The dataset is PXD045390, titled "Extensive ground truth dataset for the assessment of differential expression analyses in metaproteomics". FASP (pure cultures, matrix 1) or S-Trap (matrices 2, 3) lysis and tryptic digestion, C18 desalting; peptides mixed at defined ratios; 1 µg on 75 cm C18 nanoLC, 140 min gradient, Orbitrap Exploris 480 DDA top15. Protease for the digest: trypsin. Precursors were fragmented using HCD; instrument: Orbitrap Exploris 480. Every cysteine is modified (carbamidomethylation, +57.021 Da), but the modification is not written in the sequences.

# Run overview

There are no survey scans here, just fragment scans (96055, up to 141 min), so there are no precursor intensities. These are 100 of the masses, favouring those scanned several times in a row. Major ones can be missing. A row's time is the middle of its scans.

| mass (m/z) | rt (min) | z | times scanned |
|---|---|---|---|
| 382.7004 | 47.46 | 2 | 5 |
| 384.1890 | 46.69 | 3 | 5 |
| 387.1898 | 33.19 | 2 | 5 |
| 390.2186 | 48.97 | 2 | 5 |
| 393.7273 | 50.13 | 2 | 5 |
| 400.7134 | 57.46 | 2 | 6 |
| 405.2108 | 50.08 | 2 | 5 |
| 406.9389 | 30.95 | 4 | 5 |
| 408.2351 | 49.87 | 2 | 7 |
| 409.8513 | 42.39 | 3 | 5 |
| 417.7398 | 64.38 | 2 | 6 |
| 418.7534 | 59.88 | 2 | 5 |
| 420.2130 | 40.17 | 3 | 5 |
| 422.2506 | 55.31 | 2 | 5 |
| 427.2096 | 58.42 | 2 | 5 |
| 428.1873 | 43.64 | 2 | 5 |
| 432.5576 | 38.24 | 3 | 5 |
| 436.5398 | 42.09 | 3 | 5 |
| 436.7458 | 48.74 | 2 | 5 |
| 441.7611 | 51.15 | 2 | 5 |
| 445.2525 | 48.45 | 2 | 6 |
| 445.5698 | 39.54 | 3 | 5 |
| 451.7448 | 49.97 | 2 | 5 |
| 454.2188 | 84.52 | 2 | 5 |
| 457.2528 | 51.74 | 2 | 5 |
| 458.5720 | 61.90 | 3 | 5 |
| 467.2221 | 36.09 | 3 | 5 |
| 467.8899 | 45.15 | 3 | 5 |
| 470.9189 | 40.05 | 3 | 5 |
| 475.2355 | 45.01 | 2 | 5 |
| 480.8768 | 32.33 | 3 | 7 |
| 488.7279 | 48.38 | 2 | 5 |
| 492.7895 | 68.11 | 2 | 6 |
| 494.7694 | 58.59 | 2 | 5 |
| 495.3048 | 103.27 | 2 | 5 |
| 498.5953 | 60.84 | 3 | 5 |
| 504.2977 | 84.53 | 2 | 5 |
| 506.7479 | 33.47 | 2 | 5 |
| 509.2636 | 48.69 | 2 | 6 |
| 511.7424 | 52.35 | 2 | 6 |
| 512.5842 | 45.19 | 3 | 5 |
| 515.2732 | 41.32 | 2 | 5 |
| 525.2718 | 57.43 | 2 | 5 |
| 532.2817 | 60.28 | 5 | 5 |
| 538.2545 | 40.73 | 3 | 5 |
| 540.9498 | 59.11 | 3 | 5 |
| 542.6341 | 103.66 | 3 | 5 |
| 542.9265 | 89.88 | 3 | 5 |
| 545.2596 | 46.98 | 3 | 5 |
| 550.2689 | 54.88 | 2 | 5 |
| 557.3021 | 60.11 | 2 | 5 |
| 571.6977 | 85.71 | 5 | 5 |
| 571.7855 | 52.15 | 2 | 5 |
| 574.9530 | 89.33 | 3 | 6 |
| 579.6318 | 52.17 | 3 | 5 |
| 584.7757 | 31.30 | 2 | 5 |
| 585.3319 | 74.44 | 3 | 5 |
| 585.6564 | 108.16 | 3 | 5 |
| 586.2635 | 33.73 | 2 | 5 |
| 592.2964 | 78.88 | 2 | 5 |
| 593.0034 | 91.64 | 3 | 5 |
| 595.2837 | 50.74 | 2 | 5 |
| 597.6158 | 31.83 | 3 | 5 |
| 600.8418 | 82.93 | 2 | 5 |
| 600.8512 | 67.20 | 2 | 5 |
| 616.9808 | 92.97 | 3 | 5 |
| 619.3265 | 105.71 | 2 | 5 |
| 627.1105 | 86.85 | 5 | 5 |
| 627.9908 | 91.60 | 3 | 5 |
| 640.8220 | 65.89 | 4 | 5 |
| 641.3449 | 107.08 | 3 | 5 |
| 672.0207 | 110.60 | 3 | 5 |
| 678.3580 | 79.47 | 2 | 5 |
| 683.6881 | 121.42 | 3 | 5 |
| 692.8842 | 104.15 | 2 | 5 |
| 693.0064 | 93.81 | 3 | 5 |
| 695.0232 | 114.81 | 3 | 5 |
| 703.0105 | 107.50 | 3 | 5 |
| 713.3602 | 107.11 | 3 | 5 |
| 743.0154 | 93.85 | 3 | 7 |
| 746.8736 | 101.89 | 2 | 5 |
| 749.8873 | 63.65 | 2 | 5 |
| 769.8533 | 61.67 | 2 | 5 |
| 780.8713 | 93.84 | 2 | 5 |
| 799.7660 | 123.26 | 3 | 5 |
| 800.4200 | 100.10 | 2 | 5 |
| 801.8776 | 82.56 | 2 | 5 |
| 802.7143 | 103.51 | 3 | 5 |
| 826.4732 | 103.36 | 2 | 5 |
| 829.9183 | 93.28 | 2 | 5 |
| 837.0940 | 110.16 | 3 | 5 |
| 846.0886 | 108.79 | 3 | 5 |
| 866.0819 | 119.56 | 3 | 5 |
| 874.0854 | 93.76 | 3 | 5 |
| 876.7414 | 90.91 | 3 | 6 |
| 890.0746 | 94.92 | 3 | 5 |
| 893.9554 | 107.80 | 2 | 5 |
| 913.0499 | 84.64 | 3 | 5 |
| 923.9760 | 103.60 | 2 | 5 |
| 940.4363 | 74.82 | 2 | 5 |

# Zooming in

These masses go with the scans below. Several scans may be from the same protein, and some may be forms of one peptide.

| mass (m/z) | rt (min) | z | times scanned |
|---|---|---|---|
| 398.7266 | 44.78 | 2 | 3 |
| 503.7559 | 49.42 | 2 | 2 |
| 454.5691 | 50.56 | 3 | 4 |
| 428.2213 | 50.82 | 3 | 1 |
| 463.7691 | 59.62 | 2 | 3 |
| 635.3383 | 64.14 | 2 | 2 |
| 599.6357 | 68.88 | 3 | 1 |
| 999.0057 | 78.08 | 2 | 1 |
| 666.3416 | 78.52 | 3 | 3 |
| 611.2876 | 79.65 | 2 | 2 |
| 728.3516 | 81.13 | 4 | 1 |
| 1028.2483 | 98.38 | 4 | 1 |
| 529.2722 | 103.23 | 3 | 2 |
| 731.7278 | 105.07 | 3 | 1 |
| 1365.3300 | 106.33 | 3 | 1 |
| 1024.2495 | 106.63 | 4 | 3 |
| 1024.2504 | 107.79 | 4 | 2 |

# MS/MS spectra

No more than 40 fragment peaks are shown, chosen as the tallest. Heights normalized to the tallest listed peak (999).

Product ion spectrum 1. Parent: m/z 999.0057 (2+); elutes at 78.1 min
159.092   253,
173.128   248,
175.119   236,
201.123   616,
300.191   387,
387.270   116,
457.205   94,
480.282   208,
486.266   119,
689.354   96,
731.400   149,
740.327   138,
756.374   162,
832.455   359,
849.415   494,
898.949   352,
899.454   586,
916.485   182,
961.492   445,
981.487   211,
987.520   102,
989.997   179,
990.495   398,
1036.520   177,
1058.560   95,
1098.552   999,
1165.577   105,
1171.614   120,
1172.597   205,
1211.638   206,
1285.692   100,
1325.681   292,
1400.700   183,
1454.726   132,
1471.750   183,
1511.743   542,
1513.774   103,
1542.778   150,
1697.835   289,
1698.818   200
Sequence: TVVWGENIHETTNEIVR (confident)
From: Transporter component protein (RL3686, Q1MD04, Rhizobium johnstonii)
Annotated peaks: 159.09 imm. W, 173.13 a2, 175.12 y1, 201.12 b2, 300.19 b3, 387.27 y3, 486.27 b4, 731.40 y6, 756.37 y13 2+, 832.46 y7, 849.42 y14 2+, 898.95 y15 2+, 899.45 b8, 961.49 y8, 990.00 parent-H2O 2+, 990.50 parent-NH3 2+, 1036.52 b9, 1098.55 y9, 1211.64 y10, 1325.68 y11, 1454.73 y12, 1511.74 y13, 1697.84 y14

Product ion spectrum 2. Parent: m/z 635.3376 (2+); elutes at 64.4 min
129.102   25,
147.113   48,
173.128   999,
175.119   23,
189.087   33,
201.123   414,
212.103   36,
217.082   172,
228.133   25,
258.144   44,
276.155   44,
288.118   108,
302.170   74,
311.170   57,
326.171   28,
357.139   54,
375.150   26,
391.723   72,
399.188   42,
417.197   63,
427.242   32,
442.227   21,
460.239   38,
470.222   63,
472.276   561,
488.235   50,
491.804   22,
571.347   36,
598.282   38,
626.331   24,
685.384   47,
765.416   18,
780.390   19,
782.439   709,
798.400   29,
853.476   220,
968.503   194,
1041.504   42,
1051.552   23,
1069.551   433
Sequence: SITDAPNVPVEK (confident)
From: Transporter component protein (RL3686, Q1MD04, Rhizobium johnstonii)
Annotated peaks: 129.10 y1-H2O, 147.11 y1, 173.13 a2, 189.09 int(TD-CO), 201.12 b2, 212.10 int(PN), 217.08 int(TD), 258.14 y2-H2O, 276.16 y2, 288.12 int(TDA), 302.17 b3, 311.17 int(PNV), 326.17 int(PVE), 391.72 y7 2+, 399.19 b4-H2O, 417.20 b4, 427.24 y8 2+, 460.24 a5, 470.22 b5-H2O, 472.28 y4, 488.24 b5, 571.35 y5, 626.33 parent-H2O 2+, 685.38 y6, 765.42 y7-NH3, 780.39 b8-H2O, 782.44 y7, 798.40 b8, 853.48 y8, 968.50 y9, 1069.55 y10

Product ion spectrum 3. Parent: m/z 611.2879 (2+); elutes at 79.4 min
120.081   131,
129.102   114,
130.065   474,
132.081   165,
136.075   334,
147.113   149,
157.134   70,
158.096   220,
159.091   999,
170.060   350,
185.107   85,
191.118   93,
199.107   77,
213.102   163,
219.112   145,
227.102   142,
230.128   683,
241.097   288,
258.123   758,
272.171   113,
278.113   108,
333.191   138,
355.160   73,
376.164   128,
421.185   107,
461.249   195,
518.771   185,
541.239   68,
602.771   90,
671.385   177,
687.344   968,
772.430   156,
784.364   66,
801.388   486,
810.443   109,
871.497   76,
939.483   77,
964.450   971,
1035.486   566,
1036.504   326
Sequence: WAYNPEGAWK (confident)
From: Transporter component protein (RL3686, Q1MD04, Rhizobium johnstonii)
Annotated peaks: 129.10 y1-H2O, 136.08 imm. Y, 147.11 y1, 159.09 imm. W, 199.11 int(PE-CO), 227.10 int(PE), 230.13 a2, 258.12 b2, 278.11 int(YN), 333.19 y2, 355.16 int(PEGA), 421.19 b3, 461.25 y4, 541.24 int(PEGAW), 602.77 parent-NH3 2+, 687.34 y6, 784.36 y7-NH3, 801.39 y7, 964.45 y8, 1035.49 y9

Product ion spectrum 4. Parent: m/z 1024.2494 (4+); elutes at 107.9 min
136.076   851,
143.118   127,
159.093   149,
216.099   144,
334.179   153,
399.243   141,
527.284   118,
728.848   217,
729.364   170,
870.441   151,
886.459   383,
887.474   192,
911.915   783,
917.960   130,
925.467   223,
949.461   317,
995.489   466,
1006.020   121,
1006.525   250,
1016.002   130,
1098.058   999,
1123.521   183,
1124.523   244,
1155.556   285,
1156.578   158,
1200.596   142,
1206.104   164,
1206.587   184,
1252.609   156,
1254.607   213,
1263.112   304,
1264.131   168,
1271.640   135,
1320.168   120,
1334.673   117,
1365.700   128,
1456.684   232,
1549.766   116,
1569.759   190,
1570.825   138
Sequence: GIYPEGMHTTIANALNTDPSISATTATLQEPEHGLSEAR (fairly confident)
From: Transporter component protein (RL3686, Q1MD04, Rhizobium johnstonii)
Annotated peaks: 136.08 imm. Y, 143.12 a2, 216.10 int(NT), 334.18 b3, 728.85 b14 2+, 870.44 y16 2+, 949.46 y18 2+, 995.49 y9, 1006.02 y19 2+, 1006.53 y19 2+ 13C, 1098.06 y21 2+, 1124.52 y10, 1155.56 y22 2+, 1206.10 y23 2+, 1252.61 y11, 1254.61 y24-NH3 2+, 1263.11 y24 2+, 1365.70 y12, 1456.68 b14, 1569.76 b15

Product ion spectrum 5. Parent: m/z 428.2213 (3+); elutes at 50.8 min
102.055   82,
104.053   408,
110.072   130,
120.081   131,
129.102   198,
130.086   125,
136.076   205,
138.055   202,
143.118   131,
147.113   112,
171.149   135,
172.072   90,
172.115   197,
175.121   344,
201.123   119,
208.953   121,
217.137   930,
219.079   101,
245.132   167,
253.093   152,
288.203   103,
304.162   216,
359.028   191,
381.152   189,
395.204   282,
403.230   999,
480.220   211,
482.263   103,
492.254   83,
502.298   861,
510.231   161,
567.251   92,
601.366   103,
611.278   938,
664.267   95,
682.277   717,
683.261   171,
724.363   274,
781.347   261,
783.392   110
Sequence: DHGAVSDVVVER (fairly confident)
From: Transporter component protein (RL3686, Q1MD04, Rhizobium johnstonii)
Annotated peaks: 102.06 imm. E, 110.07 imm. H, 175.12 y1, 253.09 b2, 304.16 y2, 381.15 b4, 403.23 y3, 480.22 b5, 502.30 y4, 567.25 b6, 601.37 y5, 664.27 b7-H2O, 682.28 b7, 781.35 b8

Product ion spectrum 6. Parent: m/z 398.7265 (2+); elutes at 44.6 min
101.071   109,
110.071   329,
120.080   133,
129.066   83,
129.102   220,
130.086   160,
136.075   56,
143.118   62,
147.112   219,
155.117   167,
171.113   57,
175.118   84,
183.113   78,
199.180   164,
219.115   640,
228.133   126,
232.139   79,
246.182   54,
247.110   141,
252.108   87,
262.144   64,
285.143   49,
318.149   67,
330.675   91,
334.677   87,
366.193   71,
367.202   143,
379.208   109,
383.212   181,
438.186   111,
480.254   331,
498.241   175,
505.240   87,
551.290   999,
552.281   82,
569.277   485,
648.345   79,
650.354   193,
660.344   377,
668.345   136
Sequence: HVAATAAR (doubtful)
From: Uncharacterized protein (CHLRE_06g303171v5, A0A2K3DR54, Chlamydomonas reinhardtii), if the peptide is right
Annotated peaks: 110.07 imm. H, 175.12 y1, 379.21 b4, 480.25 b5, 551.29 b6

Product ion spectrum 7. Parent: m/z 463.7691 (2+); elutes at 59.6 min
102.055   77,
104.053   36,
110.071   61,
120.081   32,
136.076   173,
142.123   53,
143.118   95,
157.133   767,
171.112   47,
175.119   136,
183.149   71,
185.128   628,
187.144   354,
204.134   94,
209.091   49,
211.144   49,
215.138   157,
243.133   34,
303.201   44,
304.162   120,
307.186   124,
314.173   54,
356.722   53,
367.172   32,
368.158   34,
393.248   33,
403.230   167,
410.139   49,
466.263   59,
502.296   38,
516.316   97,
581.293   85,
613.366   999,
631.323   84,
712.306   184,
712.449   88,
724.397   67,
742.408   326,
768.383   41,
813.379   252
Sequence: ALEPIVER (confident)
From: Transporter component protein (RL3686, Q1MD04, Rhizobium johnstonii)
Annotated peaks: 102.06 imm. E, 157.13 a2, 175.12 y1, 183.15 int(PI-CO), 185.13 b2, 211.14 int(PI), 243.13 int(LE), 304.16 y2, 307.19 y5 2+, 314.17 b3, 403.23 y3, 516.32 y4, 613.37 y5, 724.40 y6-H2O, 742.41 y6
Apparently also in the isolation window: ITMDYVGK/2 at m/z 463.74, with 204.13 y2, 215.14 b2, 303.20 y3, 466.26 y4, 581.29 y5, 813.38 y7

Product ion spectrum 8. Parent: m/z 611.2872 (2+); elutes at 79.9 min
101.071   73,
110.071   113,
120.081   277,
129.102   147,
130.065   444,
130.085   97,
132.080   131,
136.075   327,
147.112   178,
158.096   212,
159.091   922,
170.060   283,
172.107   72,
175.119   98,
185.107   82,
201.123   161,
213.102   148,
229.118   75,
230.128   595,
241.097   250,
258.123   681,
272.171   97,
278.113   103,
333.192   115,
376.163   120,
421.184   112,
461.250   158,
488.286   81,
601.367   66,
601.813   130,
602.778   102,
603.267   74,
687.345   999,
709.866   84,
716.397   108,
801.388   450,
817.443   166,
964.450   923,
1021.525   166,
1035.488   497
The same precursor as scan 3 and at about the same time. The peaks in common include scan 3's b3, y1, y2, y4, y6, y7, y8 and y9.
Sequence: WAYNPEGAWK (confident)
From: Transporter component protein (RL3686, Q1MD04, Rhizobium johnstonii)
Annotated peaks: 129.10 y1-H2O, 130.09 y1-NH3, 136.08 imm. Y, 147.11 y1, 159.09 imm. W, 230.13 a2, 258.12 b2, 278.11 int(YN), 333.19 y2, 421.18 b3, 461.25 y4, 602.78 parent-NH3 2+, 687.35 y6, 801.39 y7, 964.45 y8, 1035.49 y9
Apparently also in the isolation window: QAGFTDIVVDR/2 at m/z 610.82, with 175.12 y1, 601.37 y5, 716.40 y6, 817.44 y7, 1021.53 y9

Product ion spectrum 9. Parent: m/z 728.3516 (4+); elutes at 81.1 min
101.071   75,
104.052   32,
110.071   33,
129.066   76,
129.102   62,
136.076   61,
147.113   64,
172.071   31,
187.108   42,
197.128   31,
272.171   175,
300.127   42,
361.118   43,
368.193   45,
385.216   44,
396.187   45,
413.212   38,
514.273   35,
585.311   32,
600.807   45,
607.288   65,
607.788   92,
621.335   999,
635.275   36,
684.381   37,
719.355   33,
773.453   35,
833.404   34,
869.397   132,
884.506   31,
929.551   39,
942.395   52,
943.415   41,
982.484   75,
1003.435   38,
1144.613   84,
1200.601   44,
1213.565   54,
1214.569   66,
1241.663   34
Sequence: GAGNIFYFRPGHETYPTYHDVNVQK (tentative)
From: Transporter component protein (RL3686, Q1MD04, Rhizobium johnstonii), if the peptide is right
Annotated peaks: 101.07 a2, 110.07 imm. H, 129.07 b2, 129.10 y1-H2O, 136.08 imm. Y, 147.11 y1, 300.13 b4, 385.22 a5, 396.19 b5-NH3, 413.21 b5, 600.81 y10 2+, 833.40 y20 3+, 1200.60 y10
Apparently also in the isolation window: DVPPYTVVAGNPAR/2 at m/z 728.38, with 514.27 y5, 585.31 y6, 684.38 y7, 1144.61 y11, 1241.66 y12

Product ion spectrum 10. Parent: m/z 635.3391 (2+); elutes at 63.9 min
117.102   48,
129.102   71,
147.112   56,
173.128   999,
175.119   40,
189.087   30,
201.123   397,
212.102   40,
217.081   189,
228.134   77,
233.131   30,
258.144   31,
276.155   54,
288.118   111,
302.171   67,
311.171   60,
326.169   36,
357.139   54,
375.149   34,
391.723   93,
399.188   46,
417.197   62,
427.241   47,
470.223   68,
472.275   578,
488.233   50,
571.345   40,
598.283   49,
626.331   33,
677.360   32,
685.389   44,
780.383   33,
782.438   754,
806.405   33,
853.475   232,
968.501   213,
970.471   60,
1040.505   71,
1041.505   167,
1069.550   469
The same precursor as scan 2 and at about the same time. Recurring here: that scan's y5, y6, y7, y7 2+, y8, y8 2+, y9 and y10.
Sequence: SITDAPNVPVEK (confident)
From: Transporter component protein (RL3686, Q1MD04, Rhizobium johnstonii)
Annotated peaks: 129.10 y1-H2O, 147.11 y1, 173.13 a2, 189.09 int(TD-CO), 201.12 b2, 212.10 int(PN), 217.08 int(TD), 258.14 y2-H2O, 276.16 y2, 288.12 int(TDA), 302.17 b3, 311.17 int(PNV), 326.17 int(PVE), 391.72 y7 2+, 399.19 b4-H2O, 417.20 b4, 427.24 y8 2+, 470.22 b5-H2O, 472.28 y4, 488.23 b5, 571.35 y5, 626.33 parent-H2O 2+, 685.39 y6, 780.38 b8-H2O, 782.44 y7, 853.48 y8, 968.50 y9, 1069.55 y10

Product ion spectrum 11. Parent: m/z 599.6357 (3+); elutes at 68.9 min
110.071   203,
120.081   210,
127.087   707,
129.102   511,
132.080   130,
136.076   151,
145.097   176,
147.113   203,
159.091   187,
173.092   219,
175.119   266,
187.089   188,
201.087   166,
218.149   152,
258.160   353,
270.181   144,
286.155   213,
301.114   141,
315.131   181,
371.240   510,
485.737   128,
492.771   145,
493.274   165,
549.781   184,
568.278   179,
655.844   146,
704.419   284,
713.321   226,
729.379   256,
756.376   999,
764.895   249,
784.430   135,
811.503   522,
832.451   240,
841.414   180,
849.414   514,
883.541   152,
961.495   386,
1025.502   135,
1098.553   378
Compared with scan 1, this peptide measures about 200.11 Da lighter. The peaks in common include that scan's y1, y7, y8, y9, y13 2+ and y14 2+. Moved by the same mass: that scan's b4 to 286.16 (b2 here).
Sequence: VWGENIHETTNEIVR (fairly confident)
From: Transporter component protein (RL3686, Q1MD04, Rhizobium johnstonii)
Annotated peaks: 110.07 imm. H, 159.09 imm. W, 175.12 y1, 258.16 a2, 286.16 b2, 301.11 int(GEN), 549.78 y9 2+, 756.38 y13 2+, 832.45 y7, 849.41 y14 2+, 961.50 y8, 1098.55 y9

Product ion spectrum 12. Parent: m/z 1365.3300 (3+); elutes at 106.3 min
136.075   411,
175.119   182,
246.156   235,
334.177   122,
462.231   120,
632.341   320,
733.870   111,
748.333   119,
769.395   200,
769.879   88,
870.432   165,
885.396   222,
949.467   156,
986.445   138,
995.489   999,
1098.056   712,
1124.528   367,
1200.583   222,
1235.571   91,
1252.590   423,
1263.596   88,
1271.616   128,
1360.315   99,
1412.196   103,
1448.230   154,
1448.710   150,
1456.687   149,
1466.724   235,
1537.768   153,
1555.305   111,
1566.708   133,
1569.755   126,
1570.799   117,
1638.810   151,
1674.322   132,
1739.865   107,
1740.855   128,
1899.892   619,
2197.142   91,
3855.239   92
Same neutral mass as scan 4, in a different charge state, but 2 min earlier. The peaks in common include scan 4's b14, b15, y9, y10, y11, y16 2+, y18 2+ and y21 2+.
Sequence: GIYPEGMHTTIANALNTDPSISATTATLQEPEHGLSEAR (confident)
From: Transporter component protein (RL3686, Q1MD04, Rhizobium johnstonii)
Annotated peaks: 136.08 imm. Y, 175.12 y1, 246.16 y2, 334.18 b3, 462.23 y4, 632.34 y6, 733.87 y13 2+, 748.33 b7, 769.40 y7, 870.43 y16 2+, 885.40 b8, 949.47 y18 2+, 986.45 b9, 995.49 y9, 1098.06 y21 2+, 1124.53 y10, 1200.58 b11, 1235.57 y11-NH3, 1252.59 y11, 1271.62 b12, 1412.20 y27 2+, 1448.71 y13-H2O, 1456.69 b14, 1466.72 y13, 1537.77 y14, 1569.76 b15, 1638.81 y15, 1739.87 y16, 1740.86 y16 13C, 1899.89 b18

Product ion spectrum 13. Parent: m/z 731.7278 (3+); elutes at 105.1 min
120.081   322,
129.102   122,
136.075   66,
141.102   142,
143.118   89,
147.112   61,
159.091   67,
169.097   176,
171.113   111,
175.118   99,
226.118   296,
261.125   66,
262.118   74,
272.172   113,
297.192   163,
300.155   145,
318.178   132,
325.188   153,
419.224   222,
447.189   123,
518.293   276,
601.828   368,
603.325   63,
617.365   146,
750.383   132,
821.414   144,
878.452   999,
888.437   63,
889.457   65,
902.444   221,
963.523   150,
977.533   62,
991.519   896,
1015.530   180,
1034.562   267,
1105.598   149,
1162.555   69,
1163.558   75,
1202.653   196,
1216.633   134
Sequence: VAELAHEAGIPAGVFNVVTGGGK (confident)
From: Aldehyde dehydrogenase (pRL120529, Q1M3T6, Rhizobium johnstonii)
Annotated peaks: 120.08 imm. F, 129.10 y1-H2O, 141.10 int(PA-CO), 143.12 a2, 147.11 y1, 169.10 int(PA), 171.11 b2, 226.12 int(PAG), 262.12 int(FN), 300.16 b3, 318.18 y4, 325.19 int(PAGV), 419.22 y5, 518.29 y6, 601.83 y13 2+, 603.33 b6-H2O, 617.37 y7, 750.38 b7, 821.41 b8, 963.52 a10, 977.53 y10, 991.52 b10, 1015.53 b22-NH3 2+, 1034.56 y11, 1105.60 y12, 1202.65 y13, 1216.63 b13

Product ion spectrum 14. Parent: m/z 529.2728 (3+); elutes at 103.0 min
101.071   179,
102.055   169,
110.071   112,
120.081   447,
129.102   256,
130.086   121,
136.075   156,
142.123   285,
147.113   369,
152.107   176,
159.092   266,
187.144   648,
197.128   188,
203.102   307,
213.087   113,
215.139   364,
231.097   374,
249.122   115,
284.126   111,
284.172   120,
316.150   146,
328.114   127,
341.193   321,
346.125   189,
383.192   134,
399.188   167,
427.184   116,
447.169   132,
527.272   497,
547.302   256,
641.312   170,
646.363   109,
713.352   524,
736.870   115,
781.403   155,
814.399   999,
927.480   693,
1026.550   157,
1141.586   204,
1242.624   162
Sequence: LTETDVLTWWGHK (confident)
From: Transporter component protein (RL3686, Q1MD04, Rhizobium johnstonii)
Annotated peaks: 102.06 imm. E, 110.07 imm. H, 129.10 y1-H2O, 130.09 y1-NH3, 147.11 y1, 159.09 imm. W, 187.14 a2, 197.13 b2-H2O, 203.10 int(TE-CO), 213.09 int(TE-H2O), 215.14 b2, 231.10 int(TE), 284.17 y2, 316.15 int(TDV), 328.11 int(ETD-H2O), 341.19 y3, 346.13 int(ETD), 399.19 y6-NH3 2+, 447.17 int(TETD), 527.27 y4, 641.31 b6-H2O, 713.35 y5, 814.40 y6, 927.48 y7, 1026.55 y8, 1141.59 y9, 1242.62 y10

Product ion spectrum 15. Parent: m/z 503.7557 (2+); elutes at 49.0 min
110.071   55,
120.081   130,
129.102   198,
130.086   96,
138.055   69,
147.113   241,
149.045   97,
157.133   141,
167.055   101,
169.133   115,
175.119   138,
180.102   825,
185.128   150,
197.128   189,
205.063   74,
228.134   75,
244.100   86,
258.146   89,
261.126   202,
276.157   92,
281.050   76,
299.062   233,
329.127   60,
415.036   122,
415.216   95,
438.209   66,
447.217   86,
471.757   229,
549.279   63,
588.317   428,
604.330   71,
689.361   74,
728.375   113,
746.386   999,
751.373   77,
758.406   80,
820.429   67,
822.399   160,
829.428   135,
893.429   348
Sequence: LM[Oxidation]GTPCALK (confident)
From: Transporter component protein (RL3686, Q1MD04, Rhizobium johnstonii)
Annotated peaks: 129.10 y1-H2O, 130.09 y1-NH3, 147.11 y1, 197.13 b2-CH4SO, 261.13 b2, 329.13 int(PCA), 415.22 y8-CH4SO 2+, 438.21 y8-H2O 2+, 447.22 y8 2+, 471.76 parent-CH4SO 2+, 588.32 y5, 689.36 y6, 728.38 y7-H2O, 746.39 y7, 829.43 y8-CH4SO, 893.43 y8

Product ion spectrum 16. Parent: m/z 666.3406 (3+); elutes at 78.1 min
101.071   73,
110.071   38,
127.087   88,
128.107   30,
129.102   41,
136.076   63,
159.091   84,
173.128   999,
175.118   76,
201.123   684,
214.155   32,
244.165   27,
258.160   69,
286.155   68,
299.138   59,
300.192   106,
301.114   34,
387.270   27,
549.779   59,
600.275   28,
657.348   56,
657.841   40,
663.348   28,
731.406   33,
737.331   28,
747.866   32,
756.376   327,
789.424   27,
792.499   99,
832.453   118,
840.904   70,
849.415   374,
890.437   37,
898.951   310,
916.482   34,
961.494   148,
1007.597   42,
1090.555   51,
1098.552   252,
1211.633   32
Same neutral mass as scan 1, in a different charge state and at about the same time. Shared peaks include scan 1's y6, y7, y8, y9, y10, y13 2+, y14 2+ and y15 2+.
Sequence: TVVWGENIHETTNEIVR (confident)
From: Transporter component protein (RL3686, Q1MD04, Rhizobium johnstonii)
Annotated peaks: 110.07 imm. H, 159.09 imm. W, 173.13 a2, 175.12 y1, 201.12 b2, 258.16 int(VW-CO), 286.16 int(VW), 300.19 b3, 301.11 int(GEN), 387.27 y3, 549.78 y9 2+, 663.35 y11 2+, 731.41 y6, 747.87 y13-NH3 2+, 756.38 y13 2+, 832.45 y7, 840.90 y14-NH3 2+, 849.42 y14 2+, 890.44 y15-NH3 2+, 898.95 y15 2+, 961.49 y8, 1098.55 y9, 1211.63 y10

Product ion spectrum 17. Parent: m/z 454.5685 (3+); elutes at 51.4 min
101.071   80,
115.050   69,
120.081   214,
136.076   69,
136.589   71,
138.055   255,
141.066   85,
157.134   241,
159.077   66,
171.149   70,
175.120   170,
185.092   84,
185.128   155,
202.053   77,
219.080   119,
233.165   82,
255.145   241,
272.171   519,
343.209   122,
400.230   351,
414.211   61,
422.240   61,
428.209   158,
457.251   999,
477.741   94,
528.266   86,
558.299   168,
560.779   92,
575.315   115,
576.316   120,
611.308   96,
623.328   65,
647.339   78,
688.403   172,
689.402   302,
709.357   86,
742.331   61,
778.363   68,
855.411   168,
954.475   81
Sequence: not identified
Some peaks fit a peptide that may have been co-isolated: LADDRFHVTTTTGGAPR/4 at m/z 454.48, with 175.12 y1, 185.13 b2, 272.17 y2, 343.21 y3, 400.23 y4, 457.25 y5, 558.30 y6, 855.41 b7, 954.48 b8

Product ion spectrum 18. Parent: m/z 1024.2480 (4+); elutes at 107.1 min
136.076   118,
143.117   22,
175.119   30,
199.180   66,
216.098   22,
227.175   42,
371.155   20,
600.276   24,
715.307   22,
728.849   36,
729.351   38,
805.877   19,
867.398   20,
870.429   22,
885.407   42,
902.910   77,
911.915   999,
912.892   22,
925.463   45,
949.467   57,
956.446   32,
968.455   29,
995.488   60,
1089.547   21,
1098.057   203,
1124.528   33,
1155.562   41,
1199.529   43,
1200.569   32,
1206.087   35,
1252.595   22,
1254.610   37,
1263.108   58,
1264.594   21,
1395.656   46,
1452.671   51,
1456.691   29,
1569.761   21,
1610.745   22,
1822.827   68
Same neutral mass as scan 12, in a different charge state. Shared peaks include that scan's b15, y1, y9, y10, y11, y16 2+, y18 2+ and y21 2+.
Sequence: GIYPEGMHTTIANALNTDPSISATTATLQEPEHGLSEAR (fairly confident)
From: Transporter component protein (RL3686, Q1MD04, Rhizobium johnstonii)
Annotated peaks: 136.08 imm. Y, 143.12 a2, 175.12 y1, 728.85 b14 2+, 729.35 b14 2+ 13C, 870.43 y16 2+, 949.47 y18 2+, 995.49 y9, 1089.55 y21-NH3 2+, 1098.06 y21 2+, 1124.53 y10, 1155.56 y22 2+, 1200.57 b11, 1206.09 y23 2+, 1252.60 y11, 1263.11 y24 2+, 1456.69 b14, 1569.76 b15
Apparently also in the isolation window: IIPDGTGPVNEAGLDFYDR/2 at m/z 1025.00, with 227.18 b2, 600.28 y4, 715.31 y5, 885.41 y7, 956.45 y8, 1199.53 y10, 1395.66 y12, 1452.67 y13, 1610.75 y15, 1822.83 y17

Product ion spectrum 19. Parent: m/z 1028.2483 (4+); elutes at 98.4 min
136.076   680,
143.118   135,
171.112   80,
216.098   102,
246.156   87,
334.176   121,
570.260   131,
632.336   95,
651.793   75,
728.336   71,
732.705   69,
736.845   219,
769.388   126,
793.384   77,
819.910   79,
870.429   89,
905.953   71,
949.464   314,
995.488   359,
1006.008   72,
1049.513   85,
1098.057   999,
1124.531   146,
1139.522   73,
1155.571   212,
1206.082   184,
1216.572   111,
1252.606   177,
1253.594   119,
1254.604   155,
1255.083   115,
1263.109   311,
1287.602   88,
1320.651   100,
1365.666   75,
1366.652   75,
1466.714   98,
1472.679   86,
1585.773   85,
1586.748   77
Relative to scan 4, this peptide measures about 16.00 Da heavier. Recurring here: scan 4's y11, y16 2+, y18 2+, y19 2+, y21 2+, y22 2+, y23 2+ and y24 2+. Shifted by that mass, divided by the ion's charge: scan 4's b14 to 1472.68, b14 2+ to 736.85, b15 to 1585.77.
Sequence: GIYPEGM[Oxidation]HTTIANALNTDPSISATTATLQEPEHGLSEAR (confident)
From: Transporter component protein (RL3686, Q1MD04, Rhizobium johnstonii)
Annotated peaks: 136.08 imm. Y, 143.12 a2, 171.11 b2, 216.10 int(NT), 246.16 y2, 334.18 b3, 632.34 y6, 728.34 b14-NH3 2+, 736.85 b14 2+, 769.39 y7, 793.38 b15 2+, 819.91 y15 2+, 870.43 y16 2+, 905.95 y17 2+, 949.46 y18 2+, 995.49 y9, 1006.01 y19 2+, 1049.51 y20 2+, 1098.06 y21 2+, 1124.53 y10, 1155.57 y22 2+, 1206.08 y23 2+, 1216.57 b11, 1252.61 y11, 1254.60 y24-NH3 2+, 1263.11 y24 2+, 1287.60 b12, 1365.67 y12, 1466.71 y13, 1472.68 b14, 1585.77 b15

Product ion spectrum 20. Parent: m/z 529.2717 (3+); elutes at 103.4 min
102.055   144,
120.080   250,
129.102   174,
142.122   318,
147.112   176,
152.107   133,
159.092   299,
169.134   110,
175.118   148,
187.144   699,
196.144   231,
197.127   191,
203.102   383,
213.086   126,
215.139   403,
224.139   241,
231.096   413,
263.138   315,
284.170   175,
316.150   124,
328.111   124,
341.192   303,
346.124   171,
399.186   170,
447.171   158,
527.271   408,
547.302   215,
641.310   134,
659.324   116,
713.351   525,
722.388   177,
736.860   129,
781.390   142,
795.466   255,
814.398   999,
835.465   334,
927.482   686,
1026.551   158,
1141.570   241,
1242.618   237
The same precursor as scan 14 and at about the same time. Shared peaks include that scan's y3, y4, y5, y6, y7, y8, y9 and y10.
Sequence: LTETDVLTWWGHK (confident)
From: Transporter component protein (RL3686, Q1MD04, Rhizobium johnstonii)
Annotated peaks: 102.06 imm. E, 129.10 y1-H2O, 147.11 y1, 159.09 imm. W, 187.14 a2, 197.13 b2-H2O, 203.10 int(TE-CO), 213.09 int(TE-H2O), 215.14 b2, 231.10 int(TE), 284.17 y2, 316.15 int(TDV), 328.11 int(ETD-H2O), 341.19 y3, 346.12 int(ETD), 399.19 y6-NH3 2+, 447.17 int(TETD), 527.27 y4, 641.31 b6-H2O, 659.32 b6, 713.35 y5, 736.86 y12 2+, 814.40 y6, 927.48 y7, 1026.55 y8, 1141.57 y9, 1242.62 y10

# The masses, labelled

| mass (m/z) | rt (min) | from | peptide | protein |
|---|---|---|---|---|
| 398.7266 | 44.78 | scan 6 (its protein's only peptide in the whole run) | HVAATAAR (only a guess) | Uncharacterized protein (A0A2K3DR54), if the peptide is right (rests on one peptide) |
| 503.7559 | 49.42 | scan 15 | LM[Oxidation]GTPCALK | Transporter component protein (Q1MD04) |
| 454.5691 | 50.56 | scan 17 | not assigned | - |
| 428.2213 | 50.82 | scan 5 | DHGAVSDVVVER | Transporter component protein (Q1MD04) |
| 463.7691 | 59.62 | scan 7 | ALEPIVER | Transporter component protein (Q1MD04) |
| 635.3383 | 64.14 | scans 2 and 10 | SITDAPNVPVEK | Transporter component protein (Q1MD04) |
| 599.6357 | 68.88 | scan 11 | VWGENIHETTNEIVR | Transporter component protein (Q1MD04) |
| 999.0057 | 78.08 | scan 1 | TVVWGENIHETTNEIVR | Transporter component protein (Q1MD04) |
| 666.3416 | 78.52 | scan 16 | TVVWGENIHETTNEIVR | Transporter component protein (Q1MD04) |
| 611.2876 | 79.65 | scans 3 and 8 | WAYNPEGAWK | Transporter component protein (Q1MD04) |
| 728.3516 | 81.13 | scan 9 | GAGNIFYFRPGHETYPTYHDVNVQK (uncertain) | Transporter component protein (Q1MD04), if the peptide is right |
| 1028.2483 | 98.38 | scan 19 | GIYPEGM[Oxidation]HTTIANALNTDPSISATTATLQEPEHGLSEAR | Transporter component protein (Q1MD04) |
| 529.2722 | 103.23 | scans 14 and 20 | LTETDVLTWWGHK | Transporter component protein (Q1MD04) |
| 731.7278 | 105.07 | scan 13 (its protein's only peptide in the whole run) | VAELAHEAGIPAGVFNVVTGGGK | Aldehyde dehydrogenase (Q1M3T6) (rests on one peptide) |
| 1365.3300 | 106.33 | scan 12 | GIYPEGMHTTIANALNTDPSISATTATLQEPEHGLSEAR | Transporter component protein (Q1MD04) |
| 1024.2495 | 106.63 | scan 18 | GIYPEGMHTTIANALNTDPSISATTATLQEPEHGLSEAR | Transporter component protein (Q1MD04) |
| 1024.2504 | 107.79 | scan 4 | GIYPEGMHTTIANALNTDPSISATTATLQEPEHGLSEAR | Transporter component protein (Q1MD04) |

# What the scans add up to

- Scans 1, 2, 3, 4, 5, 7, 8, 10, 11, 12, 14, 15, 16, 18, 19 and 20: 9 peptides of Transporter component protein (RL3686, Q1MD04, Rhizobium johnstonii). These scans cover residues 5-85, 111-119 and 219-248 of its 261 residues. Scan 9 may belong here too.